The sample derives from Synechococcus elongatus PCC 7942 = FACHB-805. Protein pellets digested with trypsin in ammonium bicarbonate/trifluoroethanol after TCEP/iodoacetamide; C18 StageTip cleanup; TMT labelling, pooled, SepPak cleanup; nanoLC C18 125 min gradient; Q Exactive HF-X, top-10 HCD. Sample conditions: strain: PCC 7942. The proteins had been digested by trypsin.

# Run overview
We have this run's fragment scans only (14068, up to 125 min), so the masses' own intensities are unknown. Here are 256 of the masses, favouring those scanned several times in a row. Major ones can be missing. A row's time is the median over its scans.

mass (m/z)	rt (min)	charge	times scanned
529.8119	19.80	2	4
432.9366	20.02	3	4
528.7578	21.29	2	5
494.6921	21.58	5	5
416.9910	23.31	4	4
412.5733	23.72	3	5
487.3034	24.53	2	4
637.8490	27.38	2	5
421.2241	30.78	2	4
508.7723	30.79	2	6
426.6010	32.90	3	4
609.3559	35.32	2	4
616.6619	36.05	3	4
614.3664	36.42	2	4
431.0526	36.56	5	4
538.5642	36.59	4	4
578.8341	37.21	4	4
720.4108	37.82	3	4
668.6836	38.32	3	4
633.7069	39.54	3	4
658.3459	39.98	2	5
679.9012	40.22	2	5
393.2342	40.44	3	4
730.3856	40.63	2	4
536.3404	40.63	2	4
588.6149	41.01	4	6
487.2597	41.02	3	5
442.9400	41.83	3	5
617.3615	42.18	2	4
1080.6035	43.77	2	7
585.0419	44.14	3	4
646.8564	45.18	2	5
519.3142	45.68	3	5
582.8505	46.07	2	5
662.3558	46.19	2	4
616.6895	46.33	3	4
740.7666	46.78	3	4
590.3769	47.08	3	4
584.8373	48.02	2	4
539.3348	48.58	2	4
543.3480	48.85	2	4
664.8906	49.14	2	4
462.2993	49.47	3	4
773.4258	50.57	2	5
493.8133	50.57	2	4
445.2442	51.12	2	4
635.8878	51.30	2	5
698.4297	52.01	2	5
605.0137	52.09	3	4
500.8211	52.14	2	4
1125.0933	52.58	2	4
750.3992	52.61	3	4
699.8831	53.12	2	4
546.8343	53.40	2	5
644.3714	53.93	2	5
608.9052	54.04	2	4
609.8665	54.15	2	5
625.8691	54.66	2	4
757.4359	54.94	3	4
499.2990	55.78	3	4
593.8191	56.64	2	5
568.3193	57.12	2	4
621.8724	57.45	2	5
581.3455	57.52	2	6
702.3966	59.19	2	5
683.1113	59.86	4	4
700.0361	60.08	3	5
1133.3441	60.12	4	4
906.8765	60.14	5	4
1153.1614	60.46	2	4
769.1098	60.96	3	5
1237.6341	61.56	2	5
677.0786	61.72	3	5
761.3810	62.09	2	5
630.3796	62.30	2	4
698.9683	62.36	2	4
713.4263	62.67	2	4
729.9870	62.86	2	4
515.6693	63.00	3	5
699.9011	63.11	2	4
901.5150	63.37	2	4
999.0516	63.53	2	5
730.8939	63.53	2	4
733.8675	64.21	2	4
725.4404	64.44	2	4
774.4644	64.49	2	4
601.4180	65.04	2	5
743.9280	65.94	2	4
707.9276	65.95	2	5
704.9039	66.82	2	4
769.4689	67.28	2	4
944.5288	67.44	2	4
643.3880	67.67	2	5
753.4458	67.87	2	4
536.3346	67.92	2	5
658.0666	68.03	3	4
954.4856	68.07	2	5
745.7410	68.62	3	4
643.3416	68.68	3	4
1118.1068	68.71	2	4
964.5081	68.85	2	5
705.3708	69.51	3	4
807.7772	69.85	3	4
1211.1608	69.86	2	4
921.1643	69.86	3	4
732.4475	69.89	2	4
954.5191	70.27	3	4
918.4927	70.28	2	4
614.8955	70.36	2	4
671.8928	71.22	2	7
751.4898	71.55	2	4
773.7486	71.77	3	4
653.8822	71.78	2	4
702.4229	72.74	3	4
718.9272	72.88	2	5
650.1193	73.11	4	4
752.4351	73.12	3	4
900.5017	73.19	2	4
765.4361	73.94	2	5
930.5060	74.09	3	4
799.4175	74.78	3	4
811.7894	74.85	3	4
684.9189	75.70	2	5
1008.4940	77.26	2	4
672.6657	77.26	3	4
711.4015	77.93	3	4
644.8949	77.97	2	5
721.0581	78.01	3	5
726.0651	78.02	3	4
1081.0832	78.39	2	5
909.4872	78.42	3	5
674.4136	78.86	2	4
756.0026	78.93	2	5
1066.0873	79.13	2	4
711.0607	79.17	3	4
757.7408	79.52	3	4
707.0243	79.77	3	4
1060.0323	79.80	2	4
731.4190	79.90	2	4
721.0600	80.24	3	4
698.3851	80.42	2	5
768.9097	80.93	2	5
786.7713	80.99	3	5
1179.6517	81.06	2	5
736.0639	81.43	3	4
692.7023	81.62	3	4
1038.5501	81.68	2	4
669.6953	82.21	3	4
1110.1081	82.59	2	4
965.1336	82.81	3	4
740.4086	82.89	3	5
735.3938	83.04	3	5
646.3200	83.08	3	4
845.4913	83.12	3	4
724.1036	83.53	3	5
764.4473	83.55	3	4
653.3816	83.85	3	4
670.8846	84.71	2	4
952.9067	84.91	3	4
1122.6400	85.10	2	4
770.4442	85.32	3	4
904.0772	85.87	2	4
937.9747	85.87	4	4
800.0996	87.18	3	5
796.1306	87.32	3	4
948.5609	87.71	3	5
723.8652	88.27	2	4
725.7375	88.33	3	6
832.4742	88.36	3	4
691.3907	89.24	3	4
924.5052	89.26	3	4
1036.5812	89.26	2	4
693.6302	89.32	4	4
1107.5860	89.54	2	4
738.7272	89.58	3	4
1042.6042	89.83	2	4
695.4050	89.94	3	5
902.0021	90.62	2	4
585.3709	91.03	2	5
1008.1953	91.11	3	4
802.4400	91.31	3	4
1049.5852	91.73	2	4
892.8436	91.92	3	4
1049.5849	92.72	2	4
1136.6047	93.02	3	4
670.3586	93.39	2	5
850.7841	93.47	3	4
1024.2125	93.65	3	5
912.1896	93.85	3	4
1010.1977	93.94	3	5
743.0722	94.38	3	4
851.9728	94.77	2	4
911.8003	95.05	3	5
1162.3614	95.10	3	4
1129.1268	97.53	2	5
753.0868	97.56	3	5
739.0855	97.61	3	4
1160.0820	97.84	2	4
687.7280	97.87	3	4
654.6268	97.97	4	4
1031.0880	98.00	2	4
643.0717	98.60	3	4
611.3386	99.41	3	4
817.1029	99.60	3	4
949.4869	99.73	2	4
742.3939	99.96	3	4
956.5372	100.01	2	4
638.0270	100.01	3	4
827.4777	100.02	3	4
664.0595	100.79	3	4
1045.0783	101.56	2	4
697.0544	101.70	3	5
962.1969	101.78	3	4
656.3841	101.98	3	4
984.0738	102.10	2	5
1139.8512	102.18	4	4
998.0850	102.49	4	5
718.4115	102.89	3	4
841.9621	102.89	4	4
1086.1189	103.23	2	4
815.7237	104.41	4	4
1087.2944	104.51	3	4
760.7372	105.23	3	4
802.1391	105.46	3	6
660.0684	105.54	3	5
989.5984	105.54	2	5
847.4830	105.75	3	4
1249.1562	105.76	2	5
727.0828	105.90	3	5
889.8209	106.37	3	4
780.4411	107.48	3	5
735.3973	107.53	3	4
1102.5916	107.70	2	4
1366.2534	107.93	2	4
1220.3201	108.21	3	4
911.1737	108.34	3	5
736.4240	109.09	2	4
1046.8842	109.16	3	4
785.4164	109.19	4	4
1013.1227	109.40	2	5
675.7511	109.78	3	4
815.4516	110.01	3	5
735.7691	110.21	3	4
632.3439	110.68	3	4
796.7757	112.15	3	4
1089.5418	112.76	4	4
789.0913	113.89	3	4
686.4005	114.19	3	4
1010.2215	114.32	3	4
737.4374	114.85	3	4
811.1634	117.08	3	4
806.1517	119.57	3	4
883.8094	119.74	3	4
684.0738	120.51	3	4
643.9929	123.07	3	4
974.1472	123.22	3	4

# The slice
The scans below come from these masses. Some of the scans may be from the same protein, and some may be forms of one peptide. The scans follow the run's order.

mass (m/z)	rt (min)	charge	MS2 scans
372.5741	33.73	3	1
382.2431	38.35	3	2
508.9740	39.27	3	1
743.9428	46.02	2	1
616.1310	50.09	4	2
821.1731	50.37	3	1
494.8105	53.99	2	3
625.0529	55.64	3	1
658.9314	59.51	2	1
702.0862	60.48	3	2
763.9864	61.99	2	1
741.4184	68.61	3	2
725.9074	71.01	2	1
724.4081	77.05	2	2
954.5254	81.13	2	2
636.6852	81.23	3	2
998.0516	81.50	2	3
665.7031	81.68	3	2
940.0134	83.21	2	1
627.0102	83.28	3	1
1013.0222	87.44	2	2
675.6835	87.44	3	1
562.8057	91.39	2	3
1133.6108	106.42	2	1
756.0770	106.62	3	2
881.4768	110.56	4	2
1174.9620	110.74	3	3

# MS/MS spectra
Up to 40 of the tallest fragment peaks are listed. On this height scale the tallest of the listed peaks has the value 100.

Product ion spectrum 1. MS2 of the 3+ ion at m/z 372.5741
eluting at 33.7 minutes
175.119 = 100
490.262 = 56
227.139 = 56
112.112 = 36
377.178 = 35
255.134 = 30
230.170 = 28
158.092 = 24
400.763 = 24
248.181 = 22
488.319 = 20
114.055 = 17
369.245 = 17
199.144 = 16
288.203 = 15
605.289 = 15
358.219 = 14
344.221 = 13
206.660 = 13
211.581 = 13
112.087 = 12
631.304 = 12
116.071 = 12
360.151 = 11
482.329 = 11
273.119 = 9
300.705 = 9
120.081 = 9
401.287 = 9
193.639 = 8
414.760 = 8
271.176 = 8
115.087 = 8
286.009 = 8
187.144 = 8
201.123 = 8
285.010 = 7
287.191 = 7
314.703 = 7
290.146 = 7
Ranked matches:
* (+229.16)-RLESLLR [high, 99%]
From: Pseudouridine synthase (Synpcc7942_1514, Q31N25)
Ions assigned: 175.119 [y1+] | 230.170 [tag ion] | 158.092 [y1-NH3+] | 488.319 [y4+] | 288.203 [y2+] | 358.219 [b4++] | 112.087 [R-NH3 immonium] | 482.329 [b2-NH3+] | 401.287 [y3+] | 193.639 [b1++] | 414.760 [b5++] | 271.176 [y2-NH3+] | 314.703 [b3++]

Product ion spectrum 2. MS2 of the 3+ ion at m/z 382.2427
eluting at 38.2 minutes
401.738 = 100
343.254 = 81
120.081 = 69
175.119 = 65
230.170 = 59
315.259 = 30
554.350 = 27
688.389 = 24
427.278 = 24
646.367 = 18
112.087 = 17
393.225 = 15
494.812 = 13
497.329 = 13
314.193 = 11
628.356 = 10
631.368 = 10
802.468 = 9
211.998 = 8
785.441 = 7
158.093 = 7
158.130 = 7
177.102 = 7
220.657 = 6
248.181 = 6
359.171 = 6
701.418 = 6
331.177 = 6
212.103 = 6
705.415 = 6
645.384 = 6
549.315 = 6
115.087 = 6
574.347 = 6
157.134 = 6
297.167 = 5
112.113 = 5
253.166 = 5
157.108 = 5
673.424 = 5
Ranked matches:
* (+229.16)-IPGGFLRR [high, 99%]
From: Polyribonucleotide nucleotidyltransferase (pnp, Q31KE9)
Ions assigned: 401.738 [y7++] | 343.254 [b1+] | 120.081 [F immonium] | 175.119 [y1+] | 230.170 [tag ion] | 315.259 [a1+] | 554.350 [b4+] | 688.389 [y6-NH3+] | 427.278 [y3-NH3+] | 112.087 [R-NH3 immonium] | 393.225 [y7-NH3++] | 497.329 [b3+] | 314.193 [y2-NH3+] | 628.356 [internal PGGFLR] | 631.368 [y5-NH3+] | 802.468 [y7+] | 785.441 [y7-NH3+] | 158.093 [y1-NH3+] | 359.171 [internal PGGF] | 701.418 [b5+] | 212.103 [internal PGG] | 705.415 [y6+] | 574.347 [y4-NH3+] | 157.108 [y1-H2O+] | 673.424 [a5+]

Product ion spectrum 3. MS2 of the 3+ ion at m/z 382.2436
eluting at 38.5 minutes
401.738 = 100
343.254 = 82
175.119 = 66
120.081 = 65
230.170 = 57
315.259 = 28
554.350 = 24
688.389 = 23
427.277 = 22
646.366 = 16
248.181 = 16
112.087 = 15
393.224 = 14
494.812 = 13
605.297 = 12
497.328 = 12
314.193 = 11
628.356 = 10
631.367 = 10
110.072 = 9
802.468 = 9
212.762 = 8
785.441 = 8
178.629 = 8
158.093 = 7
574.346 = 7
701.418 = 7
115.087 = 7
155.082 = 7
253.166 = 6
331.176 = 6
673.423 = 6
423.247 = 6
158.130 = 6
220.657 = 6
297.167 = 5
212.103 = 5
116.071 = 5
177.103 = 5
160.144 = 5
Same precursor as scan 2 and at about the same time. Shared peaks include scan 2's b1+, b3+, b4+, b5+, y1+, y7+ and y7++.
Ranked matches:
* (+229.16)-IPGGFLRR [high, 99%]
From: Polyribonucleotide nucleotidyltransferase (pnp, Q31KE9)
Ions assigned: 401.738 [y7++] | 343.254 [b1+] | 175.119 [y1+] | 120.081 [F immonium] | 230.170 [tag ion] | 315.259 [a1+] | 554.350 [b4+] | 688.389 [y6-NH3+] | 427.277 [y3-NH3+] | 112.087 [R-NH3 immonium] | 393.224 [y7-NH3++] | 497.328 [b3+] | 314.193 [y2-NH3+] | 628.356 [internal PGGFLR] | 631.367 [y5-NH3+] | 802.468 [y7+] | 785.441 [y7-NH3+] | 158.093 [y1-NH3+] | 574.346 [y4-NH3+] | 701.418 [b5+] | 155.082 [internal PG] | 673.423 [a5+] | 212.103 [internal PGG]

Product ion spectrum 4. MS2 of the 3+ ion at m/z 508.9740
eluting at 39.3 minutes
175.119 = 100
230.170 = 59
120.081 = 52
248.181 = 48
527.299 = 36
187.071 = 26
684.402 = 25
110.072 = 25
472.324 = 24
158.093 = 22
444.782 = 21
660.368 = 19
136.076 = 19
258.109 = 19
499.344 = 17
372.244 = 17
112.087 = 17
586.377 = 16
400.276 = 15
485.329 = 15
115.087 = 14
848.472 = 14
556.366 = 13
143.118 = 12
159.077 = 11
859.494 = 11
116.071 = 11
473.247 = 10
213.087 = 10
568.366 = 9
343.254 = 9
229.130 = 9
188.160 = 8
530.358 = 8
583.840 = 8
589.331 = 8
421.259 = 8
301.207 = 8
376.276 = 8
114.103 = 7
Ranked matches:
* (+229.16)-AAIAERPDLLAR [high, 99%]
From: Glycosyltransferase RgtA/B/C/D-like domain-containing protein (Synpcc7942_2246, Q31KZ3)
Ions assigned: 175.119 [y1+] | 230.170 [tag ion] | 527.299 [b8++] | 684.402 [y6+] | 472.324 [y4+] | 158.093 [y1-NH3+] | 372.244 [b2+] | 112.087 [R-NH3 immonium] | 485.329 [b3+] | 556.366 [b4+] | 229.130 [y2-NH3+] | 583.840 [b9++] | 421.259 [b6++] | 301.207 [b1+]

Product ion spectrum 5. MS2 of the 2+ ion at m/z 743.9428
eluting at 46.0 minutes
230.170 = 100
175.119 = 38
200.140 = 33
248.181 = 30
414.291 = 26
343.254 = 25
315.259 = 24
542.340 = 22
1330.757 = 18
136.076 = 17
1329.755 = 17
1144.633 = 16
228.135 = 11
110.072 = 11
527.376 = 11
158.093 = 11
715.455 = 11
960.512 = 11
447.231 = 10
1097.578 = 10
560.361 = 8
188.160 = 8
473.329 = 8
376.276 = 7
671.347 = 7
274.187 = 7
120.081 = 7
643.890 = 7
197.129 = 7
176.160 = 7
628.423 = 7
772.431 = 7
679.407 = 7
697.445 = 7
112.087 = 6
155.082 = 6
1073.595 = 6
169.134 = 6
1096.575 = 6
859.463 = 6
Ranked matches:
* (+229.16)-IAITSPVAQTTR [high, 99%]
From: GTPase Era (era, Q31RX7)
Ions assigned: 230.170 [tag ion] | 175.119 [y1+] | 414.291 [b2+] | 343.254 [b1+] | 315.259 [a1+] | 1144.633 [y11+] | 527.376 [b3+] | 158.093 [y1-NH3+] | 715.455 [b5+] | 960.512 [y9+] | 628.423 [b4+] | 772.431 [y7+] | 697.445 [b5-H2O+] | 112.087 [R-NH3 immonium] | 1073.595 [y10+] | 859.463 [y8+]

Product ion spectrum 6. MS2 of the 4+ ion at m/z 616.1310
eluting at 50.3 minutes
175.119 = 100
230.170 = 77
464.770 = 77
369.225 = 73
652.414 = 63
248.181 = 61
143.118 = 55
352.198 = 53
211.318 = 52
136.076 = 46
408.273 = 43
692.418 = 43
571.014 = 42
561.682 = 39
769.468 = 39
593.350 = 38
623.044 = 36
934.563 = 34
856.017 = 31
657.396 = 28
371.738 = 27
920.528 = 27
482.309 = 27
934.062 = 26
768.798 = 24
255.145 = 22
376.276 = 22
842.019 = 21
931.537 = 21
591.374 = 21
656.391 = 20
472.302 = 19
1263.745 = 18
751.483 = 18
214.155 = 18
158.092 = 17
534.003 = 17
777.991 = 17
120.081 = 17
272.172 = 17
Ranked matches:
* (+229.16)-K(+229.16)LDQVRPISSQVGLLPPR [high, 99%]
From: Polyribonucleotide nucleotidyltransferase (pnp, Q31KE9)
Ions assigned: 175.119 [y1+] | 230.170 [tag ion] | 369.225 [y3+] | 652.414 [y6+] | 352.198 [y3-NH3+] | 408.273 [b3++] | 571.014 [b11+++] | 623.044 [b13+++] | 934.563 [b13++ M+1] | 856.017 [b11++] | 482.309 [y4+] | 934.062 [b13++] | 255.145 [y2-NH3+] | 591.374 [b6-NH3++] | 472.302 [b4++] | 1263.745 [y12+] | 751.483 [y7+] | 158.092 [y1-NH3+] | 272.172 [y2+]

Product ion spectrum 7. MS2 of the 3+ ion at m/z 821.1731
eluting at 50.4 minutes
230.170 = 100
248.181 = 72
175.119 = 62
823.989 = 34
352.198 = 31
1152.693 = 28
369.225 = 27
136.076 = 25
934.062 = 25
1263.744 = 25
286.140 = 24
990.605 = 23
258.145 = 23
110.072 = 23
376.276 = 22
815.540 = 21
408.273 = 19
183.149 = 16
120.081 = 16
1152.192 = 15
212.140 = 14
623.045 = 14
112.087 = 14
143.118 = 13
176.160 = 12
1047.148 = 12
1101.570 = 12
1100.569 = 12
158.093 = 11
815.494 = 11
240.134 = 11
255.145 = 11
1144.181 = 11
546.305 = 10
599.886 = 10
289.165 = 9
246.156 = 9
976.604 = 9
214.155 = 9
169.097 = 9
The same neutral mass as scan 6, at another charge and at about the same time. The peaks in common include that scan's b3++, b13++, y1+, y3+ and y12+.
Ranked matches:
* (+229.16)-K(+229.16)LDQVRPISSQVGLLPPR [fairly high, 90%]
From: Polyribonucleotide nucleotidyltransferase (pnp, Q31KE9)
Ions assigned: 230.170 [tag ion] | 175.119 [y1+] | 823.989 [y15++] | 352.198 [y3-NH3+] | 369.225 [y3+] | 934.062 [b13++] | 1263.744 [y12+] | 990.605 [b14++] | 815.540 [b3+] | 408.273 [b3++] | 112.087 [R-NH3 immonium] | 1047.148 [b15++] | 158.093 [y1-NH3+] | 815.494 [prec-NH3+++] | 255.145 [y2-NH3+] | 599.886 [b6++]

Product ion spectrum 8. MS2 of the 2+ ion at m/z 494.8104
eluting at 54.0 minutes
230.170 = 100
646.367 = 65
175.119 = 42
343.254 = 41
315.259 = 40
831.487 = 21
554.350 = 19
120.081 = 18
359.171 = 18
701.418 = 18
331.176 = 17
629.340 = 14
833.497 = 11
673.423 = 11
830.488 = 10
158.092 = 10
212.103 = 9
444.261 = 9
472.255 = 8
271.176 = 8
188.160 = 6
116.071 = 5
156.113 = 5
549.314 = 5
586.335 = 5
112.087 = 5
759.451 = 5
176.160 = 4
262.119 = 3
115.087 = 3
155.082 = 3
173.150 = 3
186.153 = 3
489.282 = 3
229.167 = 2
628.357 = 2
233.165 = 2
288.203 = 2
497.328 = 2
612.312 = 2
Against scan 2, the neutral mass is about 156.10 Da lighter. The peaks in common include that scan's b1+, b3+, b4+, b5+ and y1+. Moved by the same mass: that scan's y6+ to 549.314 (y5+ here), y7+ to 646.367 (y6+ here).
Ranked matches:
* (+229.16)-IPGGFLR [high, 99%]
From: Polyribonucleotide nucleotidyltransferase (pnp, Q31KE9)
Ions assigned: 230.170 [tag ion] | 646.367 [y6+] | 175.119 [y1+] | 343.254 [b1+] | 315.259 [a1+] | 554.350 [b4+] | 120.081 [F immonium] | 359.171 [internal PGGF] | 701.418 [b5+] | 629.340 [y6-NH3+] | 673.423 [a5+] | 158.092 [y1-NH3+] | 212.103 [internal PGG] | 472.255 [internal PGGFL] | 271.176 [y2-NH3+] | 549.314 [y5+] | 112.087 [R-NH3 immonium] | 262.119 [internal GGF] | 155.082 [internal PG] | 288.203 [y2+] | 497.328 [b3+]

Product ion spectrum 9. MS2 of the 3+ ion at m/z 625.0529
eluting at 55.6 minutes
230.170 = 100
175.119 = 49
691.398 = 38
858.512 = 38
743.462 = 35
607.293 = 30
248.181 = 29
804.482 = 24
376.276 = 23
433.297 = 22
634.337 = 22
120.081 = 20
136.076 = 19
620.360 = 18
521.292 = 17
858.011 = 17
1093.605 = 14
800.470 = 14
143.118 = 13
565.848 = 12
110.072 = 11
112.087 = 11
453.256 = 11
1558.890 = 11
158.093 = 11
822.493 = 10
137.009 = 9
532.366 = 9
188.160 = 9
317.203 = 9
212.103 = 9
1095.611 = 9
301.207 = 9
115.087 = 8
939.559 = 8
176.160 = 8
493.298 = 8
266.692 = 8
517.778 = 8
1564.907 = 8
Ranked matches:
* (+229.16)-SGFVALIGRPNVGK(+229.16) [high, 99%]
From: GTPase Era (era, Q31RX7)
Ions assigned: 230.170 [tag ion] | 691.398 [b5+] | 743.462 [y5+] | 804.482 [b6+] | 376.276 [y1+] | 433.297 [y2+] | 120.081 [F immonium] | 620.360 [b4+] | 521.292 [b3+] | 565.848 [b9++] | 112.087 [R-NH3 immonium] | 532.366 [y3+] | 317.203 [b1+] | 939.559 [y7-NH3+] | 493.298 [a3+]

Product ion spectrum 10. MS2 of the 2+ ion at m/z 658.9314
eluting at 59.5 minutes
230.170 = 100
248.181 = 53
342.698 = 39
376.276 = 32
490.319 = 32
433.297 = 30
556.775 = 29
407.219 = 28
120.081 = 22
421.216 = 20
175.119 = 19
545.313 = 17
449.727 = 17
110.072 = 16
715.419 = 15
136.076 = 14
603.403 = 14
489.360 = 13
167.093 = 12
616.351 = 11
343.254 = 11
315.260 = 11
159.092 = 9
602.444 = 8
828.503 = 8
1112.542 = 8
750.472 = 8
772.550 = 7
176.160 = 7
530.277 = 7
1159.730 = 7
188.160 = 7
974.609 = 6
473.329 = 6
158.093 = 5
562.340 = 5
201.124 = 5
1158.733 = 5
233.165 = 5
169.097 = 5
Ranked matches:
* (+229.16)-ISDAVILK(+229.16) [high, 99%]
From: DUF1257 domain-containing protein (Synpcc7942_0418, Q31R69)
Ions assigned: 230.170 [tag ion] | 376.276 [y1+] | 545.313 [b3+] | 715.419 [b5+] | 489.360 [y2+] | 616.351 [b4+] | 343.254 [b1+] | 315.260 [a1+] | 602.444 [y3+] | 828.503 [b6+] | 772.550 [y5+] | 974.609 [y7+]

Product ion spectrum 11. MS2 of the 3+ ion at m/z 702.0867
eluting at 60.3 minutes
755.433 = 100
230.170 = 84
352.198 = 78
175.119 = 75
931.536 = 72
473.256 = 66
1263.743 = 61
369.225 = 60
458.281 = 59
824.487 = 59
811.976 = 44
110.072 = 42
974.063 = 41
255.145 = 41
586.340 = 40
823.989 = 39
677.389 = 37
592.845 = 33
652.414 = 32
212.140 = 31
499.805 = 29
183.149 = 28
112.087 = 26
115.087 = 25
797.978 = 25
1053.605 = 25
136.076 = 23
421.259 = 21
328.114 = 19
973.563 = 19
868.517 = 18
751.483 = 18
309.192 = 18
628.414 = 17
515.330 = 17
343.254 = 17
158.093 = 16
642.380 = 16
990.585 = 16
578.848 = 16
Against scan 6, the neutral mass is about 357.26 Da lighter. The peaks in common include scan 6's y1+, y3+, y6+, y7+ and y12+. Shifted by that mass, divided by the ion's charge: that scan's b11++ to 677.389 (b10++ here), b13++ to 755.433 (b12++ here).
Ranked matches:
* (+229.16)-LDQVRPISSQVGLLPPR [high, 99%]
From: Polyribonucleotide nucleotidyltransferase (pnp, Q31KE9)
Ions assigned: 755.433 [b12++] | 230.170 [tag ion] | 352.198 [y3-NH3+] | 175.119 [y1+] | 1263.743 [y12+] | 369.225 [y3+] | 458.281 [b2+] | 824.487 [b5-NH3+] | 811.976 [b13++] | 255.145 [y2-NH3+] | 586.340 [b3+] | 823.989 [y15++] | 677.389 [b10++] | 652.414 [y6+] | 112.087 [R-NH3 immonium] | 1053.605 [y10+] | 421.259 [b5++] | 868.517 [b14++] | 751.483 [y7+] | 343.254 [b1+] | 158.093 [y1-NH3+]

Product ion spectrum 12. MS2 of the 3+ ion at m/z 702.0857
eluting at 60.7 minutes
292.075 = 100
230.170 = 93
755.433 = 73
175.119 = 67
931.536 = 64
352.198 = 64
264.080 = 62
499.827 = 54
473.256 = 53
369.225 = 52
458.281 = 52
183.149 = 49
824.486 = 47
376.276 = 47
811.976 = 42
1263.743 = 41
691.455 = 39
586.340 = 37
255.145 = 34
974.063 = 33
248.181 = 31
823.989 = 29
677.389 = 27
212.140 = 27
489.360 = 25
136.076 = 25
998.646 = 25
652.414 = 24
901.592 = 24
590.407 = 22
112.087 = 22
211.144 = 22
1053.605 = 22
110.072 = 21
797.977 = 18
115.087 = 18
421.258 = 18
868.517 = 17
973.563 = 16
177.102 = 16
Same precursor as scan 11 and at about the same time. Recurring here: that scan's b13++, b14++, y1+, y3+, y6+, y10+, y12+ and y15++.
Ranked matches:
* (+229.16)-LDQVRPISSQVGLLPPR [high, 99%]
From: Polyribonucleotide nucleotidyltransferase (pnp, Q31KE9)
Ions assigned: 230.170 [tag ion] | 755.433 [b12++] | 175.119 [y1+] | 352.198 [y3-NH3+] | 369.225 [y3+] | 458.281 [b2+] | 183.149 [internal PI-CO] | 824.486 [b5-NH3+] | 811.976 [b13++] | 1263.743 [y12+] | 586.340 [b3+] | 255.145 [y2-NH3+] | 823.989 [y15++] | 677.389 [b10++] | 652.414 [y6+] | 112.087 [R-NH3 immonium] | 211.144 [internal PI] | 1053.605 [y10+] | 421.258 [b5++] | 868.517 [b14++]

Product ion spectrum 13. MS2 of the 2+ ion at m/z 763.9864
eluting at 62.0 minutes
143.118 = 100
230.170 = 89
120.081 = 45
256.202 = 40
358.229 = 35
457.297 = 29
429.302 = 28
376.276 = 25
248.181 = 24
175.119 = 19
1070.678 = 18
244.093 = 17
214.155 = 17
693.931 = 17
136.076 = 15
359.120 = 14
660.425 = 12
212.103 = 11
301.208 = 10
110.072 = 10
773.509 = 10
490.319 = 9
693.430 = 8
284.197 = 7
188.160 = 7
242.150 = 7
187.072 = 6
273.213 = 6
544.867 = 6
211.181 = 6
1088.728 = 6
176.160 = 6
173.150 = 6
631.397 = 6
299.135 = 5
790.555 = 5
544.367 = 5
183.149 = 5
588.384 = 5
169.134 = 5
Ranked matches:
* (+229.16)-AGVPTVLGLNK(+229.16) [high, 99%]
From: GTPase Era (era, Q31RX7)
Ions assigned: 230.170 [tag ion] | 358.229 [b2+] | 457.297 [b3+] | 429.302 [a3+] | 376.276 [y1+] | 1070.678 [y8+] | 660.425 [y4+] | 301.208 [b1+] | 773.509 [y5+] | 490.319 [y2+] | 284.197 [internal LGL] | 273.213 [a1+]

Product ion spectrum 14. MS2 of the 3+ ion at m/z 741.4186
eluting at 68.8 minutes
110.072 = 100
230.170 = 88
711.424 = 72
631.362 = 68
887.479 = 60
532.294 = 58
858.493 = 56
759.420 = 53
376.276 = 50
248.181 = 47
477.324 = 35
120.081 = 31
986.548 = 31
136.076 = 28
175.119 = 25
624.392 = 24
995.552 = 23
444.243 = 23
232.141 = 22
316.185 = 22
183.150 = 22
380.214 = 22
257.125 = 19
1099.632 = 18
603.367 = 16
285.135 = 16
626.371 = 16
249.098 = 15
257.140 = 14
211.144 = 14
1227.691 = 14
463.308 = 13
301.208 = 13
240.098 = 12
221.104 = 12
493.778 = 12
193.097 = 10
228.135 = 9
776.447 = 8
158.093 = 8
Ranked matches:
* (+229.16)-ASSGVQQVLQHFSFTK(+229.16) [high, 99%]
From: Polyribonucleotide nucleotidyltransferase (pnp, Q31KE9)
Ions assigned: 110.072 [H immonium] | 230.170 [tag ion] | 711.424 [y4+] | 631.362 [b5+] | 887.479 [b7+] | 532.294 [b4+] | 858.493 [y5+] | 759.420 [b6+] | 376.276 [y1+] | 477.324 [y2+] | 120.081 [F immonium] | 986.548 [b8+] | 624.392 [y3+] | 995.552 [y6+] | 257.125 [internal QQ] | 1099.632 [b9+] | 603.367 [a5+] | 285.135 [internal HF] | 257.140 [internal HF-CO] | 1227.691 [b10+] | 301.208 [b1+] | 228.135 [internal VQ]

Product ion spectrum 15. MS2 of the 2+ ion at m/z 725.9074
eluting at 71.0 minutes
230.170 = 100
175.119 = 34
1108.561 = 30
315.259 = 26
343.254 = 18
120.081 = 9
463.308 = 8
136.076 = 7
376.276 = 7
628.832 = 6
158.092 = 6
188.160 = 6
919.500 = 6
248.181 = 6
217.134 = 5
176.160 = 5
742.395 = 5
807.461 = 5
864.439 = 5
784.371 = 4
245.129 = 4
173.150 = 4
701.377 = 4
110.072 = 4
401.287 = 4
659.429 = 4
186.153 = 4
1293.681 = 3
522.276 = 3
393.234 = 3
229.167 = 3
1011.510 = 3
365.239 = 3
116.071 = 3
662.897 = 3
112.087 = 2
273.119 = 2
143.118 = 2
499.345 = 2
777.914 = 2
Ranked matches:
* (+229.16)-IPFYGPMAAVR [high, 99%]
From: Polyribonucleotide nucleotidyltransferase (pnp, Q31KE9)
Ions assigned: 230.170 [tag ion] | 175.119 [y1+] | 1108.561 [y10+] | 315.259 [a1+] | 343.254 [b1+] | 120.081 [F immonium] | 136.076 [Y immonium] | 158.092 [y1-NH3+] | 217.134 [internal PF-CO] | 807.461 [b5+] | 864.439 [y8+] | 245.129 [internal PF] | 701.377 [y7+] | 1011.510 [y9+] | 112.087 [R-NH3 immonium]

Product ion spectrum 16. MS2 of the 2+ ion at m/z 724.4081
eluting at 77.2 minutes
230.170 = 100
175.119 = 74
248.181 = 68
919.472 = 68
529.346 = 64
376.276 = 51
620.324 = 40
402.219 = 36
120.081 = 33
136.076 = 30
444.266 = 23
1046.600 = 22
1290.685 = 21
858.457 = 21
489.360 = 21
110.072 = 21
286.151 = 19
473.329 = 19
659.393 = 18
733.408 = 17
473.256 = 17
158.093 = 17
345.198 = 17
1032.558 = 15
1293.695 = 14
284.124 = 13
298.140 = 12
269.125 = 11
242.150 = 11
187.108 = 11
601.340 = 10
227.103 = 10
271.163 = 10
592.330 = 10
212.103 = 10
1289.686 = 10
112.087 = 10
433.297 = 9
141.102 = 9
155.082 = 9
Ranked matches:
* (+229.16)-GDAFIADLIQR [high, 99%]
From: GTPase Era (era, Q31RX7)
Ions assigned: 230.170 [tag ion] | 175.119 [y1+] | 919.472 [b7+] | 529.346 [y4+] | 620.324 [b4+] | 402.219 [b2+] | 120.081 [F immonium] | 1046.600 [y9+] | 286.151 [y2-NH3+] | 733.408 [b5+] | 473.256 [b3+] | 158.093 [y1-NH3+] | 1032.558 [b8+] | 242.150 [internal IQ] | 592.330 [a4+] | 112.087 [R-NH3 immonium]

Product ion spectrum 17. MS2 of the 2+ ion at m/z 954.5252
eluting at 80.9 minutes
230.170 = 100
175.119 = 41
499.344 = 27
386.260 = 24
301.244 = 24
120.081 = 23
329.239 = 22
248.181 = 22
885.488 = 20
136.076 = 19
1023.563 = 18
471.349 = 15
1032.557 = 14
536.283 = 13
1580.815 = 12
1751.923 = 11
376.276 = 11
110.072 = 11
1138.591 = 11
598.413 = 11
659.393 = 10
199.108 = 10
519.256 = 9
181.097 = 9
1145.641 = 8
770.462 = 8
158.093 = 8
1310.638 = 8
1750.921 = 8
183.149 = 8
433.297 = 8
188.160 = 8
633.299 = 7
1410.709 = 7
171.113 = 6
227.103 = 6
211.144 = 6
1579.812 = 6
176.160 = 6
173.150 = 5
Ranked matches:
* (+229.16)-VGLVGDDFIINPTYR [high, 99%]
From: Polyribonucleotide nucleotidyltransferase (pnp, Q31KE9)
Ions assigned: 230.170 [tag ion] | 175.119 [y1+] | 499.344 [b3+] | 386.260 [b2+] | 301.244 [a1+] | 120.081 [F immonium] | 329.239 [b1+] | 885.488 [b7+] | 136.076 [Y immonium] | 1023.563 [y8+] | 471.349 [a3+] | 1032.557 [b8+] | 536.283 [y4+] | 1138.591 [y9+] | 598.413 [b4+] | 199.108 [internal PT] | 519.256 [y4-NH3+] | 181.097 [internal PT-H2O] | 1145.641 [b9+] | 770.462 [b6+] | 158.093 [y1-NH3+] | 1310.638 [y11+] | 633.299 [y5-NH3+] | 171.113 [internal GL] | 1579.812 [y14+]

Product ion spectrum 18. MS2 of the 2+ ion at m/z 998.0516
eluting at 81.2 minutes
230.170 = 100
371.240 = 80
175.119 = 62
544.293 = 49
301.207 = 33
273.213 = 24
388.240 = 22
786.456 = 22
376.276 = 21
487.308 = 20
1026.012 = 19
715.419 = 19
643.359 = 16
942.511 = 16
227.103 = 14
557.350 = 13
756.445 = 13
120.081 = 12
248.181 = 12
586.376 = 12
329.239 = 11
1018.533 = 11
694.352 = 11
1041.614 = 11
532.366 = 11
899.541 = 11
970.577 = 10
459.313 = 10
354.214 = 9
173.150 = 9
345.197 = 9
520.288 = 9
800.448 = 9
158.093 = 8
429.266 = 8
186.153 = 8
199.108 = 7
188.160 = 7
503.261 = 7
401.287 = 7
Ranked matches:
* (+229.16)-ASVVEAIAALPEEDPVR [high, 99%]
From: Polyribonucleotide nucleotidyltransferase (pnp, Q31KE9)
Ions assigned: 230.170 [tag ion] | 371.240 [y3+] | 175.119 [y1+] | 301.207 [b1+] | 273.213 [a1+] | 388.240 [b2+] | 786.456 [b6+] | 487.308 [b3+] | 715.419 [b5+] | 227.103 [internal PE] | 586.376 [b4+] | 1041.614 [b9+] | 899.541 [b7+] | 970.577 [b8+] | 459.313 [a3+] | 354.214 [y3-NH3+] | 158.093 [y1-NH3+] | 199.108 [internal PE-CO]

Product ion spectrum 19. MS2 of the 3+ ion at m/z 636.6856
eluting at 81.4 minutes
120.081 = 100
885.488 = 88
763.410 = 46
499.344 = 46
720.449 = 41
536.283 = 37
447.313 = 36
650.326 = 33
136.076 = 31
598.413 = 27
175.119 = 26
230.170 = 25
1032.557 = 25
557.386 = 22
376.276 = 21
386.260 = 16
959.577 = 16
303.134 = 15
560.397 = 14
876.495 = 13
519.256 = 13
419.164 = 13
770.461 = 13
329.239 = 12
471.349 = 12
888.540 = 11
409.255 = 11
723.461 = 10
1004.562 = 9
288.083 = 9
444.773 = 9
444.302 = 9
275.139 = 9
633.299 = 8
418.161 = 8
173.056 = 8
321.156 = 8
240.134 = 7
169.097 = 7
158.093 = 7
Same neutral mass as scan 17, in a different charge state and at about the same time. Recurring here: scan 17's b2+, b3+, b4+, b6+, b7+, b8+, y1+ and y4+.
Ranked matches:
* (+229.16)-VGLVGDDFIINPTYR [high, 99%]
From: Polyribonucleotide nucleotidyltransferase (pnp, Q31KE9)
Ions assigned: 120.081 [F immonium] | 885.488 [b7+] | 763.410 [y6+] | 499.344 [b3+] | 536.283 [y4+] | 650.326 [y5+] | 136.076 [Y immonium] | 598.413 [b4+] | 175.119 [y1+] | 230.170 [tag ion] | 1032.557 [b8+] | 386.260 [b2+] | 876.495 [y7+] | 519.256 [y4-NH3+] | 770.461 [b6+] | 329.239 [b1+] | 471.349 [a3+] | 1004.562 [a8+] | 288.083 [internal GDD] | 633.299 [y5-NH3+] | 173.056 [internal GD] | 321.156 [y2-NH3+] | 158.093 [y1-NH3+]
Probable second peptide in the scan: (+229.16)-TIIYPAAVEYLAK(+229.16) (3+, m/z 637.38): 376.276 [y1+] | 444.302 [b2+] | 447.313 [y2+] | 557.386 [b3+] | 560.397 [y3+] | 720.449 [b4+] | 723.461 [y4+] | 888.540 [b6+] | 959.577 [b7+]

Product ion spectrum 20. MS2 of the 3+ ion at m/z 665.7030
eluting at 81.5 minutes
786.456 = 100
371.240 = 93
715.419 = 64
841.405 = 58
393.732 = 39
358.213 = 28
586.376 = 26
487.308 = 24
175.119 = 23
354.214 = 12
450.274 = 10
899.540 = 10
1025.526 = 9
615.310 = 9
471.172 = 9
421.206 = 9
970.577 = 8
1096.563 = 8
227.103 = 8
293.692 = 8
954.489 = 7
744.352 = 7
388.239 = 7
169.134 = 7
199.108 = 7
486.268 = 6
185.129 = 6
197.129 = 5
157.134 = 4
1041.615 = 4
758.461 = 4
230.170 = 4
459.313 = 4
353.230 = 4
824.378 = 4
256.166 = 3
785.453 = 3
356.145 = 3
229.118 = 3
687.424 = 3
Same neutral mass as scan 18, in a different charge state and at about the same time. The peaks in common include scan 18's b4+, b5+, b6+, b7+, b8+, b9+, y1+ and y3+.
Ranked matches:
* (+229.16)-ASVVEAIAALPEEDPVR [high, 99%]
From: Polyribonucleotide nucleotidyltransferase (pnp, Q31KE9)
Ions assigned: 786.456 [b6+] | 371.240 [y3+] | 715.419 [b5+] | 841.405 [y7+] | 586.376 [b4+] | 487.308 [b3+] | 175.119 [y1+] | 354.214 [y3-NH3+] | 899.540 [b7+] | 1025.526 [y9+] | 615.310 [y5+] | 471.172 [internal PEED] | 421.206 [y7++] | 970.577 [b8+] | 1096.563 [y10+] | 227.103 [internal PE] | 954.489 [y8+] | 744.352 [y6+] | 388.239 [b2+] | 169.134 [internal PV-CO] | 199.108 [internal PE-CO] | 486.268 [y4+] | 185.129 [internal AI] | 197.129 [internal PV] | 157.134 [internal AI-CO] | 1041.615 [b9+] | 758.461 [a6+] | 230.170 [tag ion] | 459.313 [a3+] | 353.230 [y3-H2O+] | 824.378 [y7-NH3+] | 256.166 [internal AIA] | 356.145 [internal PEE] | 229.118 [internal VE] | 687.424 [a5+]

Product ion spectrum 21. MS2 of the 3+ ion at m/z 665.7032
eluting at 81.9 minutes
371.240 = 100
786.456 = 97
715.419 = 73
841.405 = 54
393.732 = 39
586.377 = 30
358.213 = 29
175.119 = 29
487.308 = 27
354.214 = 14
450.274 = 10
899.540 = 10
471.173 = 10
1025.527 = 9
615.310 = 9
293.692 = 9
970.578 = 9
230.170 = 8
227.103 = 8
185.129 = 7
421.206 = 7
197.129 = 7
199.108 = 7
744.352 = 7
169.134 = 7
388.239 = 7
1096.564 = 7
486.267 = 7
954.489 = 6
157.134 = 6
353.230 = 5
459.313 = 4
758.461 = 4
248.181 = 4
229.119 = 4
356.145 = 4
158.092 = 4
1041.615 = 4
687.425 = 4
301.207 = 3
The same precursor as scan 20 and at about the same time. The peaks in common include scan 20's y4+, y5+, y6+, y7+, y7++, y8+, y9+ and y10+.
Ranked matches:
* (+229.16)-ASVVEAIAALPEEDPVR [high, 99%]
From: Polyribonucleotide nucleotidyltransferase (pnp, Q31KE9)
Ions assigned: 371.240 [y3+] | 786.456 [b6+] | 715.419 [b5+] | 841.405 [y7+] | 586.377 [b4+] | 175.119 [y1+] | 487.308 [b3+] | 354.214 [y3-NH3+] | 899.540 [b7+] | 471.173 [internal PEED] | 1025.527 [y9+] | 615.310 [y5+] | 970.578 [b8+] | 230.170 [tag ion] | 227.103 [internal PE] | 185.129 [internal AI] | 421.206 [y7++] | 197.129 [internal PV] | 199.108 [internal PE-CO] | 744.352 [y6+] | 169.134 [internal PV-CO] | 388.239 [b2+] | 1096.564 [y10+] | 486.267 [y4+] | 954.489 [y8+] | 157.134 [internal AI-CO] | 353.230 [y3-H2O+] | 459.313 [a3+] | 758.461 [a6+] | 229.119 [internal VE] | 356.145 [internal PEE] | 158.092 [y1-NH3+] | 1041.615 [b9+] | 687.425 [a5+] | 301.207 [b1+]

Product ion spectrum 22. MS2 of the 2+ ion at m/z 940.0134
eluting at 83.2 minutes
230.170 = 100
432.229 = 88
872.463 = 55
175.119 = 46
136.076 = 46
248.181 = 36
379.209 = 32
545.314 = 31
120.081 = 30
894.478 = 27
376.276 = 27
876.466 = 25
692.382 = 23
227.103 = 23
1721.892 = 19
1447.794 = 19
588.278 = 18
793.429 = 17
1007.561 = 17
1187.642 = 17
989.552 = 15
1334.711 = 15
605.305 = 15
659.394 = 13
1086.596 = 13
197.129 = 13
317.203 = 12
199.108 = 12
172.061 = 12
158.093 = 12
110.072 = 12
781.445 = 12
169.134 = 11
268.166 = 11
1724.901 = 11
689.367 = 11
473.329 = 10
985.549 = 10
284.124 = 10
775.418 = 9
Ranked matches:
* (+229.16)-SDLFTTIPVAPEGFR [high, 99%]
From: GTPase Era (era, Q31RX7)
Ions assigned: 230.170 [tag ion] | 432.229 [b2+] | 872.463 [y8+] | 175.119 [y1+] | 379.209 [y3+] | 545.314 [b3+] | 120.081 [F immonium] | 894.478 [b6+] | 876.466 [b6-H2O+] | 692.382 [b4+] | 227.103 [internal PE] | 1447.794 [y13+] | 588.278 [y5-NH3+] | 793.429 [b5+] | 1007.561 [b7+] | 1187.642 [y11+] | 989.552 [b7-H2O+] | 1334.711 [y12+] | 605.305 [y5+] | 1086.596 [y10+] | 197.129 [internal PV] | 317.203 [b1+] | 199.108 [internal PE-CO] | 158.093 [y1-NH3+] | 169.134 [internal PV-CO] | 268.166 [internal PVA] | 985.549 [y9+] | 284.124 [internal PEG] | 775.418 [y7+]

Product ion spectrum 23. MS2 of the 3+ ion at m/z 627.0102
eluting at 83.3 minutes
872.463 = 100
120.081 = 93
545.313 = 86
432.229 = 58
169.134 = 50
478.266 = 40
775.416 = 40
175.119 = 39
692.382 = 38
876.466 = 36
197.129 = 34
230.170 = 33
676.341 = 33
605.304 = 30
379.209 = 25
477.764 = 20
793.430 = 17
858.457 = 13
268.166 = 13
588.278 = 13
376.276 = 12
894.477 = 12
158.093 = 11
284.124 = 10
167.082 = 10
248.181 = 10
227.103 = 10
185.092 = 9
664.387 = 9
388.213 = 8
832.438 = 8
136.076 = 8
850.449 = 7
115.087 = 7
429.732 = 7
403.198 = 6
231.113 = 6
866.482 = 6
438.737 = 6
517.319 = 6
Same neutral mass as scan 22, at another charge and at about the same time. The peaks in common include that scan's b4+, b5+, b6+, y1+, y3+, y5+, y7+ and y8+.
Ranked matches:
* (+229.16)-SDLFTTIPVAPEGFR [high, 99%]
From: GTPase Era (era, Q31RX7)
Ions assigned: 872.463 [y8+] | 120.081 [F immonium] | 545.313 [b3+] | 432.229 [b2+] | 169.134 [internal PV-CO] | 775.416 [y7+] | 175.119 [y1+] | 692.382 [b4+] | 876.466 [b6-H2O+] | 197.129 [internal PV] | 230.170 [tag ion] | 676.341 [y6+] | 605.304 [y5+] | 379.209 [y3+] | 793.430 [b5+] | 268.166 [internal PVA] | 588.278 [y5-NH3+] | 894.477 [b6+] | 158.093 [y1-NH3+] | 284.124 [internal PEG] | 227.103 [internal PE] | 664.387 [a4+] | 866.482 [a6+] | 517.319 [a3+]

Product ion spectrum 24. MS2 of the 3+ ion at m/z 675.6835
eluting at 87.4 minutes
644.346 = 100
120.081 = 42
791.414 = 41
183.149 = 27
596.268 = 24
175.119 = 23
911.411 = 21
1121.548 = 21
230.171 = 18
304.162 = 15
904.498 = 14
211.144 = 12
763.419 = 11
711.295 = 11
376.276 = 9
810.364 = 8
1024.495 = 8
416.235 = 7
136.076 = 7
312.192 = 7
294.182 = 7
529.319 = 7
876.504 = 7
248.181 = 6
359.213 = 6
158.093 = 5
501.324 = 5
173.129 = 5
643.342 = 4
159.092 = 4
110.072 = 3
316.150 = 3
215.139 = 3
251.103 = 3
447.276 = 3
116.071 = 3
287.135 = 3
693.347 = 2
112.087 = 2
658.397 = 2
Ranked matches:
* (+229.16)-EGIDFLPLTVDYEER [high, 99%]
From: Polyribonucleotide nucleotidyltransferase (pnp, Q31KE9)
Ions assigned: 644.346 [b4+] | 120.081 [F immonium] | 791.414 [b5+] | 183.149 [internal LP-CO] | 596.268 [y4+] | 175.119 [y1+] | 911.411 [y7+] | 1121.548 [y9+] | 230.171 [tag ion] | 304.162 [y2+] | 904.498 [b6+] | 211.144 [internal LP] | 763.419 [a5+] | 711.295 [y5+] | 810.364 [y6+] | 1024.495 [y8+] | 416.235 [b2+] | 136.076 [Y immonium] | 312.192 [internal PLT] | 294.182 [internal PLT-H2O] | 529.319 [b3+] | 876.504 [a6+] | 359.213 [b1+] | 158.093 [y1-NH3+] | 501.324 [a3+] | 316.150 [internal TVD] | 215.139 [internal LT] | 287.135 [y2-NH3+] | 112.087 [R-NH3 immonium]

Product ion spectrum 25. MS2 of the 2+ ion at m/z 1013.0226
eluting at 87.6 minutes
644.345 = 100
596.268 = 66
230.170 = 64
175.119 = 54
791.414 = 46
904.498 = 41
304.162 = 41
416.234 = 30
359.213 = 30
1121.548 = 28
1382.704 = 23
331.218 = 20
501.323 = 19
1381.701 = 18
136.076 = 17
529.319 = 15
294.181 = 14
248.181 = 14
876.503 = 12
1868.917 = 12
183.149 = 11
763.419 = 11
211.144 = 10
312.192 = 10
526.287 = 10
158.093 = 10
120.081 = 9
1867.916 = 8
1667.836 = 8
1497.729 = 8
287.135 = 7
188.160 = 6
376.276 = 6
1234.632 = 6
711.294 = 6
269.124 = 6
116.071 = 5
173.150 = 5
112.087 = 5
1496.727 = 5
The same neutral mass as scan 24, at another charge and at about the same time. Shared peaks include scan 24's b4+, b5+, b6+, y1+, y2+, y4+, y5+ and y9+.
Ranked matches:
* (+229.16)-EGIDFLPLTVDYEER [high, 99%]
From: Polyribonucleotide nucleotidyltransferase (pnp, Q31KE9)
Ions assigned: 644.345 [b4+] | 596.268 [y4+] | 230.170 [tag ion] | 175.119 [y1+] | 791.414 [b5+] | 904.498 [b6+] | 304.162 [y2+] | 416.234 [b2+] | 359.213 [b1+] | 1121.548 [y9+] | 1382.704 [y11+ M+1] | 331.218 [a1+] | 501.323 [a3+] | 1381.701 [y11+] | 136.076 [Y immonium] | 529.319 [b3+] | 294.181 [internal PLT-H2O] | 876.503 [a6+] | 183.149 [internal LP-CO] | 763.419 [a5+] | 211.144 [internal LP] | 312.192 [internal PLT] | 526.287 [internal PLTVD] | 158.093 [y1-NH3+] | 120.081 [F immonium] | 1497.729 [y12+ M+1] | 287.135 [y2-NH3+] | 1234.632 [y10+] | 711.294 [y5+] | 112.087 [R-NH3 immonium] | 1496.727 [y12+]

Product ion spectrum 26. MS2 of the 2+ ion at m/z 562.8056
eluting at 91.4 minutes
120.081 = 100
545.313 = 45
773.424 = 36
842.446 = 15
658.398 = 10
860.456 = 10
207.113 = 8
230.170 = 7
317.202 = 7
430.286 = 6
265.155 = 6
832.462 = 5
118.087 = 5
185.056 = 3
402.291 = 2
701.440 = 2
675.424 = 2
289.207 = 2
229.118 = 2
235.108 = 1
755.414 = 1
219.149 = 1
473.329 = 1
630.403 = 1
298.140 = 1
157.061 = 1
Ranked matches:
* (+229.16)-SLDLDSFV [high, 99%]
From: Uncharacterized protein (Synpcc7942_0114, Q31S23)
Ions assigned: 120.081 [F immonium] | 545.313 [b3+] | 773.424 [b5+] | 842.446 [b6-H2O+] | 658.398 [b4+] | 860.456 [b6+] | 207.113 [internal SF-CO] | 230.170 [tag ion] | 317.202 [b1+] | 430.286 [b2+] | 265.155 [y2+] | 832.462 [a6+] | 118.087 [y1+] | 402.291 [a2+] | 289.207 [a1+] | 229.118 [internal LD] | 235.108 [internal SF] | 755.414 [b5-H2O+] | 630.403 [a4+]

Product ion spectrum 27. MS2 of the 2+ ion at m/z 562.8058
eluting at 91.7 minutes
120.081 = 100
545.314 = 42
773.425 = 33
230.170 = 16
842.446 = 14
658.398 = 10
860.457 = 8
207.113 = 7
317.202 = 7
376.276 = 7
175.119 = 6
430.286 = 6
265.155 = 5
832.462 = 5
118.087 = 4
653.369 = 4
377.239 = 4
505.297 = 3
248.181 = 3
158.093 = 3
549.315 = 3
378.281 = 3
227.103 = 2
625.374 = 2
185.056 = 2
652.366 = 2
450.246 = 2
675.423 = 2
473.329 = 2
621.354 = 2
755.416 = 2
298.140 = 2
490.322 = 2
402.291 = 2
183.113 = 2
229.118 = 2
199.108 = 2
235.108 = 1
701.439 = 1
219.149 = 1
The same precursor as scan 26 and at about the same time. Recurring here: that scan's b1+, b2+, b3+, b4+, b5+, b6+, y1+ and y2+.
Ranked matches:
* (+229.16)-SLDLDSFV [high, 99%]
From: Uncharacterized protein (Synpcc7942_0114, Q31S23)
Ions assigned: 120.081 [F immonium] | 545.314 [b3+] | 773.425 [b5+] | 230.170 [tag ion] | 842.446 [b6-H2O+] | 658.398 [b4+] | 860.457 [b6+] | 207.113 [internal SF-CO] | 317.202 [b1+] | 430.286 [b2+] | 265.155 [y2+] | 832.462 [a6+] | 118.087 [y1+] | 755.416 [b5-H2O+] | 402.291 [a2+] | 229.118 [internal LD] | 235.108 [internal SF]

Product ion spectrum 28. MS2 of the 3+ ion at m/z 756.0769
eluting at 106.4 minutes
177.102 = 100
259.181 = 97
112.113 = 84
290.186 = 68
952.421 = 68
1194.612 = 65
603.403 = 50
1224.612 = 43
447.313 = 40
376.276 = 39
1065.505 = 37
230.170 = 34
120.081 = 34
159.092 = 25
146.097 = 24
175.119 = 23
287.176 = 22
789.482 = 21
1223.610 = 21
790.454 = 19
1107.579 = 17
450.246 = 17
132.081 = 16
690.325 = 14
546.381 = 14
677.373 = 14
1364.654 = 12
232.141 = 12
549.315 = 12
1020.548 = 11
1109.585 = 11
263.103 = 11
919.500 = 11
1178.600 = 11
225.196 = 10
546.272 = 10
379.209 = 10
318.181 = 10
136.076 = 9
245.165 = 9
Ranked matches:
* (+229.16)-NSDGSFDLIADLWGVAK(+229.16) [high, 99%]
From: DUF1257 domain-containing protein (Synpcc7942_0418, Q31R69)
Ions assigned: 952.421 [b7+] | 603.403 [y4+] | 447.313 [y2+] | 376.276 [y1+] | 1065.505 [b8+] | 230.170 [tag ion] | 120.081 [F immonium] | 159.092 [W immonium] | 789.482 [y5+] | 690.325 [b5+] | 546.381 [y3+] | 1364.654 [b11+] | 546.272 [b3+]

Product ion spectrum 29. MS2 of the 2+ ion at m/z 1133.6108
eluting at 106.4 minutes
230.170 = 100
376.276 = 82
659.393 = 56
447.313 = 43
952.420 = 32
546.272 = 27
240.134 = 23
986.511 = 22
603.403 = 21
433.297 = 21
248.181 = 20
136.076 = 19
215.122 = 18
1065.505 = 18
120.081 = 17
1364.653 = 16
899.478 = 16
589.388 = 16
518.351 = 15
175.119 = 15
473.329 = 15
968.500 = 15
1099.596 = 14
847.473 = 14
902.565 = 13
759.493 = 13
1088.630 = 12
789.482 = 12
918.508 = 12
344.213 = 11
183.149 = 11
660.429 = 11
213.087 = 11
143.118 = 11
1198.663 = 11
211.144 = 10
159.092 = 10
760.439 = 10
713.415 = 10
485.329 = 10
Same neutral mass as scan 28, in a different charge state and at about the same time. The peaks in common include scan 28's b3+, b7+, b8+, b11+, y1+, y2+, y4+ and y5+.
Ranked matches:
* (+229.16)-NSDGSFDLIADLWGVAK(+229.16) [high, 99%]
From: DUF1257 domain-containing protein (Synpcc7942_0418, Q31R69)
Ions assigned: 230.170 [tag ion] | 376.276 [y1+] | 447.313 [y2+] | 952.420 [b7+] | 546.272 [b3+] | 603.403 [y4+] | 1065.505 [b8+] | 120.081 [F immonium] | 1364.653 [b11+] | 902.565 [y6+] | 1088.630 [y8+] | 789.482 [y5+] | 344.213 [b1+] | 159.092 [W immonium]

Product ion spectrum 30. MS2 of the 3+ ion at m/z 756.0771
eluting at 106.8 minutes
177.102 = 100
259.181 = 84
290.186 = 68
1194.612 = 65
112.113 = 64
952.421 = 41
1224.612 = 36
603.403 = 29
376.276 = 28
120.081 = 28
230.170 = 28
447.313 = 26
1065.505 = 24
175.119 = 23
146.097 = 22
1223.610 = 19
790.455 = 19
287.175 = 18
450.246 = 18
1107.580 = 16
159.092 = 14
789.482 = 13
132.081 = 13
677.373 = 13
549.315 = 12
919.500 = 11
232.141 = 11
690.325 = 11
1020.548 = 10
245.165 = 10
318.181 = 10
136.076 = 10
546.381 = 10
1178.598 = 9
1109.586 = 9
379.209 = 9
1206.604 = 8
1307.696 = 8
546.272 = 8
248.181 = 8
The same precursor as scan 28 and at about the same time. The peaks in common include scan 28's b5+, b7+, b8+, y1+, y2+, y3+, y4+ and y5+.
Ranked matches:
* (+229.16)-NSDGSFDLIADLWGVAK(+229.16) [high, 99%]
From: DUF1257 domain-containing protein (Synpcc7942_0418, Q31R69)
Ions assigned: 952.421 [b7+] | 603.403 [y4+] | 376.276 [y1+] | 120.081 [F immonium] | 230.170 [tag ion] | 447.313 [y2+] | 1065.505 [b8+] | 159.092 [W immonium] | 789.482 [y5+] | 690.325 [b5+] | 546.381 [y3+] | 1178.598 [b9+] | 546.272 [b3+]

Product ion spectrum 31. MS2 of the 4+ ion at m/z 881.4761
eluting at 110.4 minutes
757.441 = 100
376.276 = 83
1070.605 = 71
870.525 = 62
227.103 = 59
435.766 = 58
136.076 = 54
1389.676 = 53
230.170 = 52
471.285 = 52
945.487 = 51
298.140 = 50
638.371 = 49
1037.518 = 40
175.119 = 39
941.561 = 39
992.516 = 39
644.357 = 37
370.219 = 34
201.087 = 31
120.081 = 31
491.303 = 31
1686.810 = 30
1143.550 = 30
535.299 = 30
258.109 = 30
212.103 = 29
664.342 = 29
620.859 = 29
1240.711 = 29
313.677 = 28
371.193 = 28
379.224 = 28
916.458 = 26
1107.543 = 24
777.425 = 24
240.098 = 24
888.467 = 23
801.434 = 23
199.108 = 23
Ranked matches:
* (+229.16)-AQQSLLAELGIEQILPEAPNADNTLENFVR [fairly high, 90%]
From: Polyribonucleotide nucleotidyltransferase (pnp, Q31KE9)
Ions assigned: 757.441 [b5+] | 1070.605 [b8+] | 870.525 [b6+] | 1389.676 [y12+] | 230.170 [tag ion] | 298.140 [internal PEA] | 175.119 [y1+] | 941.561 [b7+] | 992.516 [y8+] | 644.357 [b4+] | 120.081 [F immonium] | 1686.810 [y15+] | 535.299 [y4+] | 664.342 [y5+] | 1240.711 [b10+] | 371.193 [internal IEQ] | 1107.543 [y9+] | 777.425 [y6+]

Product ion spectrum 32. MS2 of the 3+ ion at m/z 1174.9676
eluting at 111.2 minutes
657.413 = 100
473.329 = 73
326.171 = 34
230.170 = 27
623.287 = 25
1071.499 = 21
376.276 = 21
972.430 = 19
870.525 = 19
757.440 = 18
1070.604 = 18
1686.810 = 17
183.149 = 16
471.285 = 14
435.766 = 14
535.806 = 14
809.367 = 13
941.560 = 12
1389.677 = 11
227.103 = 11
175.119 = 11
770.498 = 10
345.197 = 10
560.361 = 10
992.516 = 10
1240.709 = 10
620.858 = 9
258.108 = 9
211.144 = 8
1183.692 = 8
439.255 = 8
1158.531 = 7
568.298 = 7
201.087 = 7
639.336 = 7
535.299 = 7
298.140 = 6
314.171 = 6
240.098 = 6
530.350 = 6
Same neutral mass as scan 31, at another charge. Recurring here: that scan's b7+, b8+, b10+, y1+, y4+, y8+, y12+ and y15+.
Ranked matches:
* (+229.16)-AQQSLLAELGIEQILPEAPNADNTLENFVR [fairly high, 90%]
From: Polyribonucleotide nucleotidyltransferase (pnp, Q31KE9)
Ions assigned: 230.170 [tag ion] | 870.525 [b6+] | 757.440 [b5+] | 1070.604 [b8+] | 1686.810 [y15+] | 941.560 [b7+] | 1389.677 [y12+] | 175.119 [y1+] | 992.516 [y8+] | 1240.709 [b10+] | 1183.692 [b9+] | 535.299 [y4+] | 298.140 [internal PEA] | 314.171 [internal LAE]

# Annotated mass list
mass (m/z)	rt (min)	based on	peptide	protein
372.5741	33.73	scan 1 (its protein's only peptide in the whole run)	(+229.16)-RLESLLR	Pseudouridine synthase (Q31N25) (rests on one peptide)
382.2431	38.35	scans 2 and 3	(+229.16)-IPGGFLRR	pnp
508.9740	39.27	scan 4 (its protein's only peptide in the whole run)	(+229.16)-AAIAERPDLLAR	Glycosyltransferase RgtA/B/C/D-like domain-containing protein (Q31KZ3) (rests on one peptide)
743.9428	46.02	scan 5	(+229.16)-IAITSPVAQTTR	era
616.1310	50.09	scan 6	(+229.16)-K(+229.16)LDQVRPISSQVGLLPPR	pnp
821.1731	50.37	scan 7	(+229.16)-K(+229.16)LDQVRPISSQVGLLPPR	pnp
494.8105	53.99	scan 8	(+229.16)-IPGGFLR	pnp
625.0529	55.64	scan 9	(+229.16)-SGFVALIGRPNVGK(+229.16)	era
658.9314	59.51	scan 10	(+229.16)-ISDAVILK(+229.16)	DUF1257 domain-containing protein (Q31R69)
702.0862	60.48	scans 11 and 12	(+229.16)-LDQVRPISSQVGLLPPR	pnp
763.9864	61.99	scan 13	(+229.16)-AGVPTVLGLNK(+229.16)	era
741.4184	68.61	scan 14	(+229.16)-ASSGVQQVLQHFSFTK(+229.16)	pnp
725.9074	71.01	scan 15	(+229.16)-IPFYGPMAAVR	pnp
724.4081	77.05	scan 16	(+229.16)-GDAFIADLIQR	era
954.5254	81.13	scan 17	(+229.16)-VGLVGDDFIINPTYR	pnp
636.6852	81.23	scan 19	(+229.16)-VGLVGDDFIINPTYR	pnp
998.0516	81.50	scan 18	(+229.16)-ASVVEAIAALPEEDPVR	pnp
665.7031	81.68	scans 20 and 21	(+229.16)-ASVVEAIAALPEEDPVR	pnp
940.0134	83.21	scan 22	(+229.16)-SDLFTTIPVAPEGFR	era
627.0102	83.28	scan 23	(+229.16)-SDLFTTIPVAPEGFR	era
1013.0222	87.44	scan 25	(+229.16)-EGIDFLPLTVDYEER	pnp
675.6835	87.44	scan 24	(+229.16)-EGIDFLPLTVDYEER	pnp
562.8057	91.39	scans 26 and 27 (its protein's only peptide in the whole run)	(+229.16)-SLDLDSFV	Uncharacterized protein (Q31S23) (rests on one peptide)
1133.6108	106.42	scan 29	(+229.16)-NSDGSFDLIADLWGVAK(+229.16)	DUF1257 domain-containing protein (Q31R69)
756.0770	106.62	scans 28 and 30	(+229.16)-NSDGSFDLIADLWGVAK(+229.16)	DUF1257 domain-containing protein (Q31R69)
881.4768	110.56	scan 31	(+229.16)-AQQSLLAELGIEQILPEAPNADNTLENFVR	pnp
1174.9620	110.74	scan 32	(+229.16)-AQQSLLAELGIEQILPEAPNADNTLENFVR	pnp

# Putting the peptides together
- Scans 2, 3, 6, 7, 8, 11, 12, 14, 15, 17, 18, 19, 20, 21, 24, 25, 31 and 32: 10 peptides of Polyribonucleotide nucleotidyltransferase (pnp, Q31KE9). These scans cover residues 50-64, 71-78, 141-166, 216-245, 248-263, 275-291 and 328-345 of its 716 residues.
- Scans 5, 9, 13, 16, 22 and 23: 5 peptides of GTPase Era (era, Q31RX7). These scans cover residues 2-30, 42-53 and 113-134 of its 311 residues.
- Scans 10, 28, 29 and 30: 2 peptides of DUF1257 domain-containing protein (Synpcc7942_0418, Q31R69). These scans cover residues 11-18 and 61-77 of its 116 residues.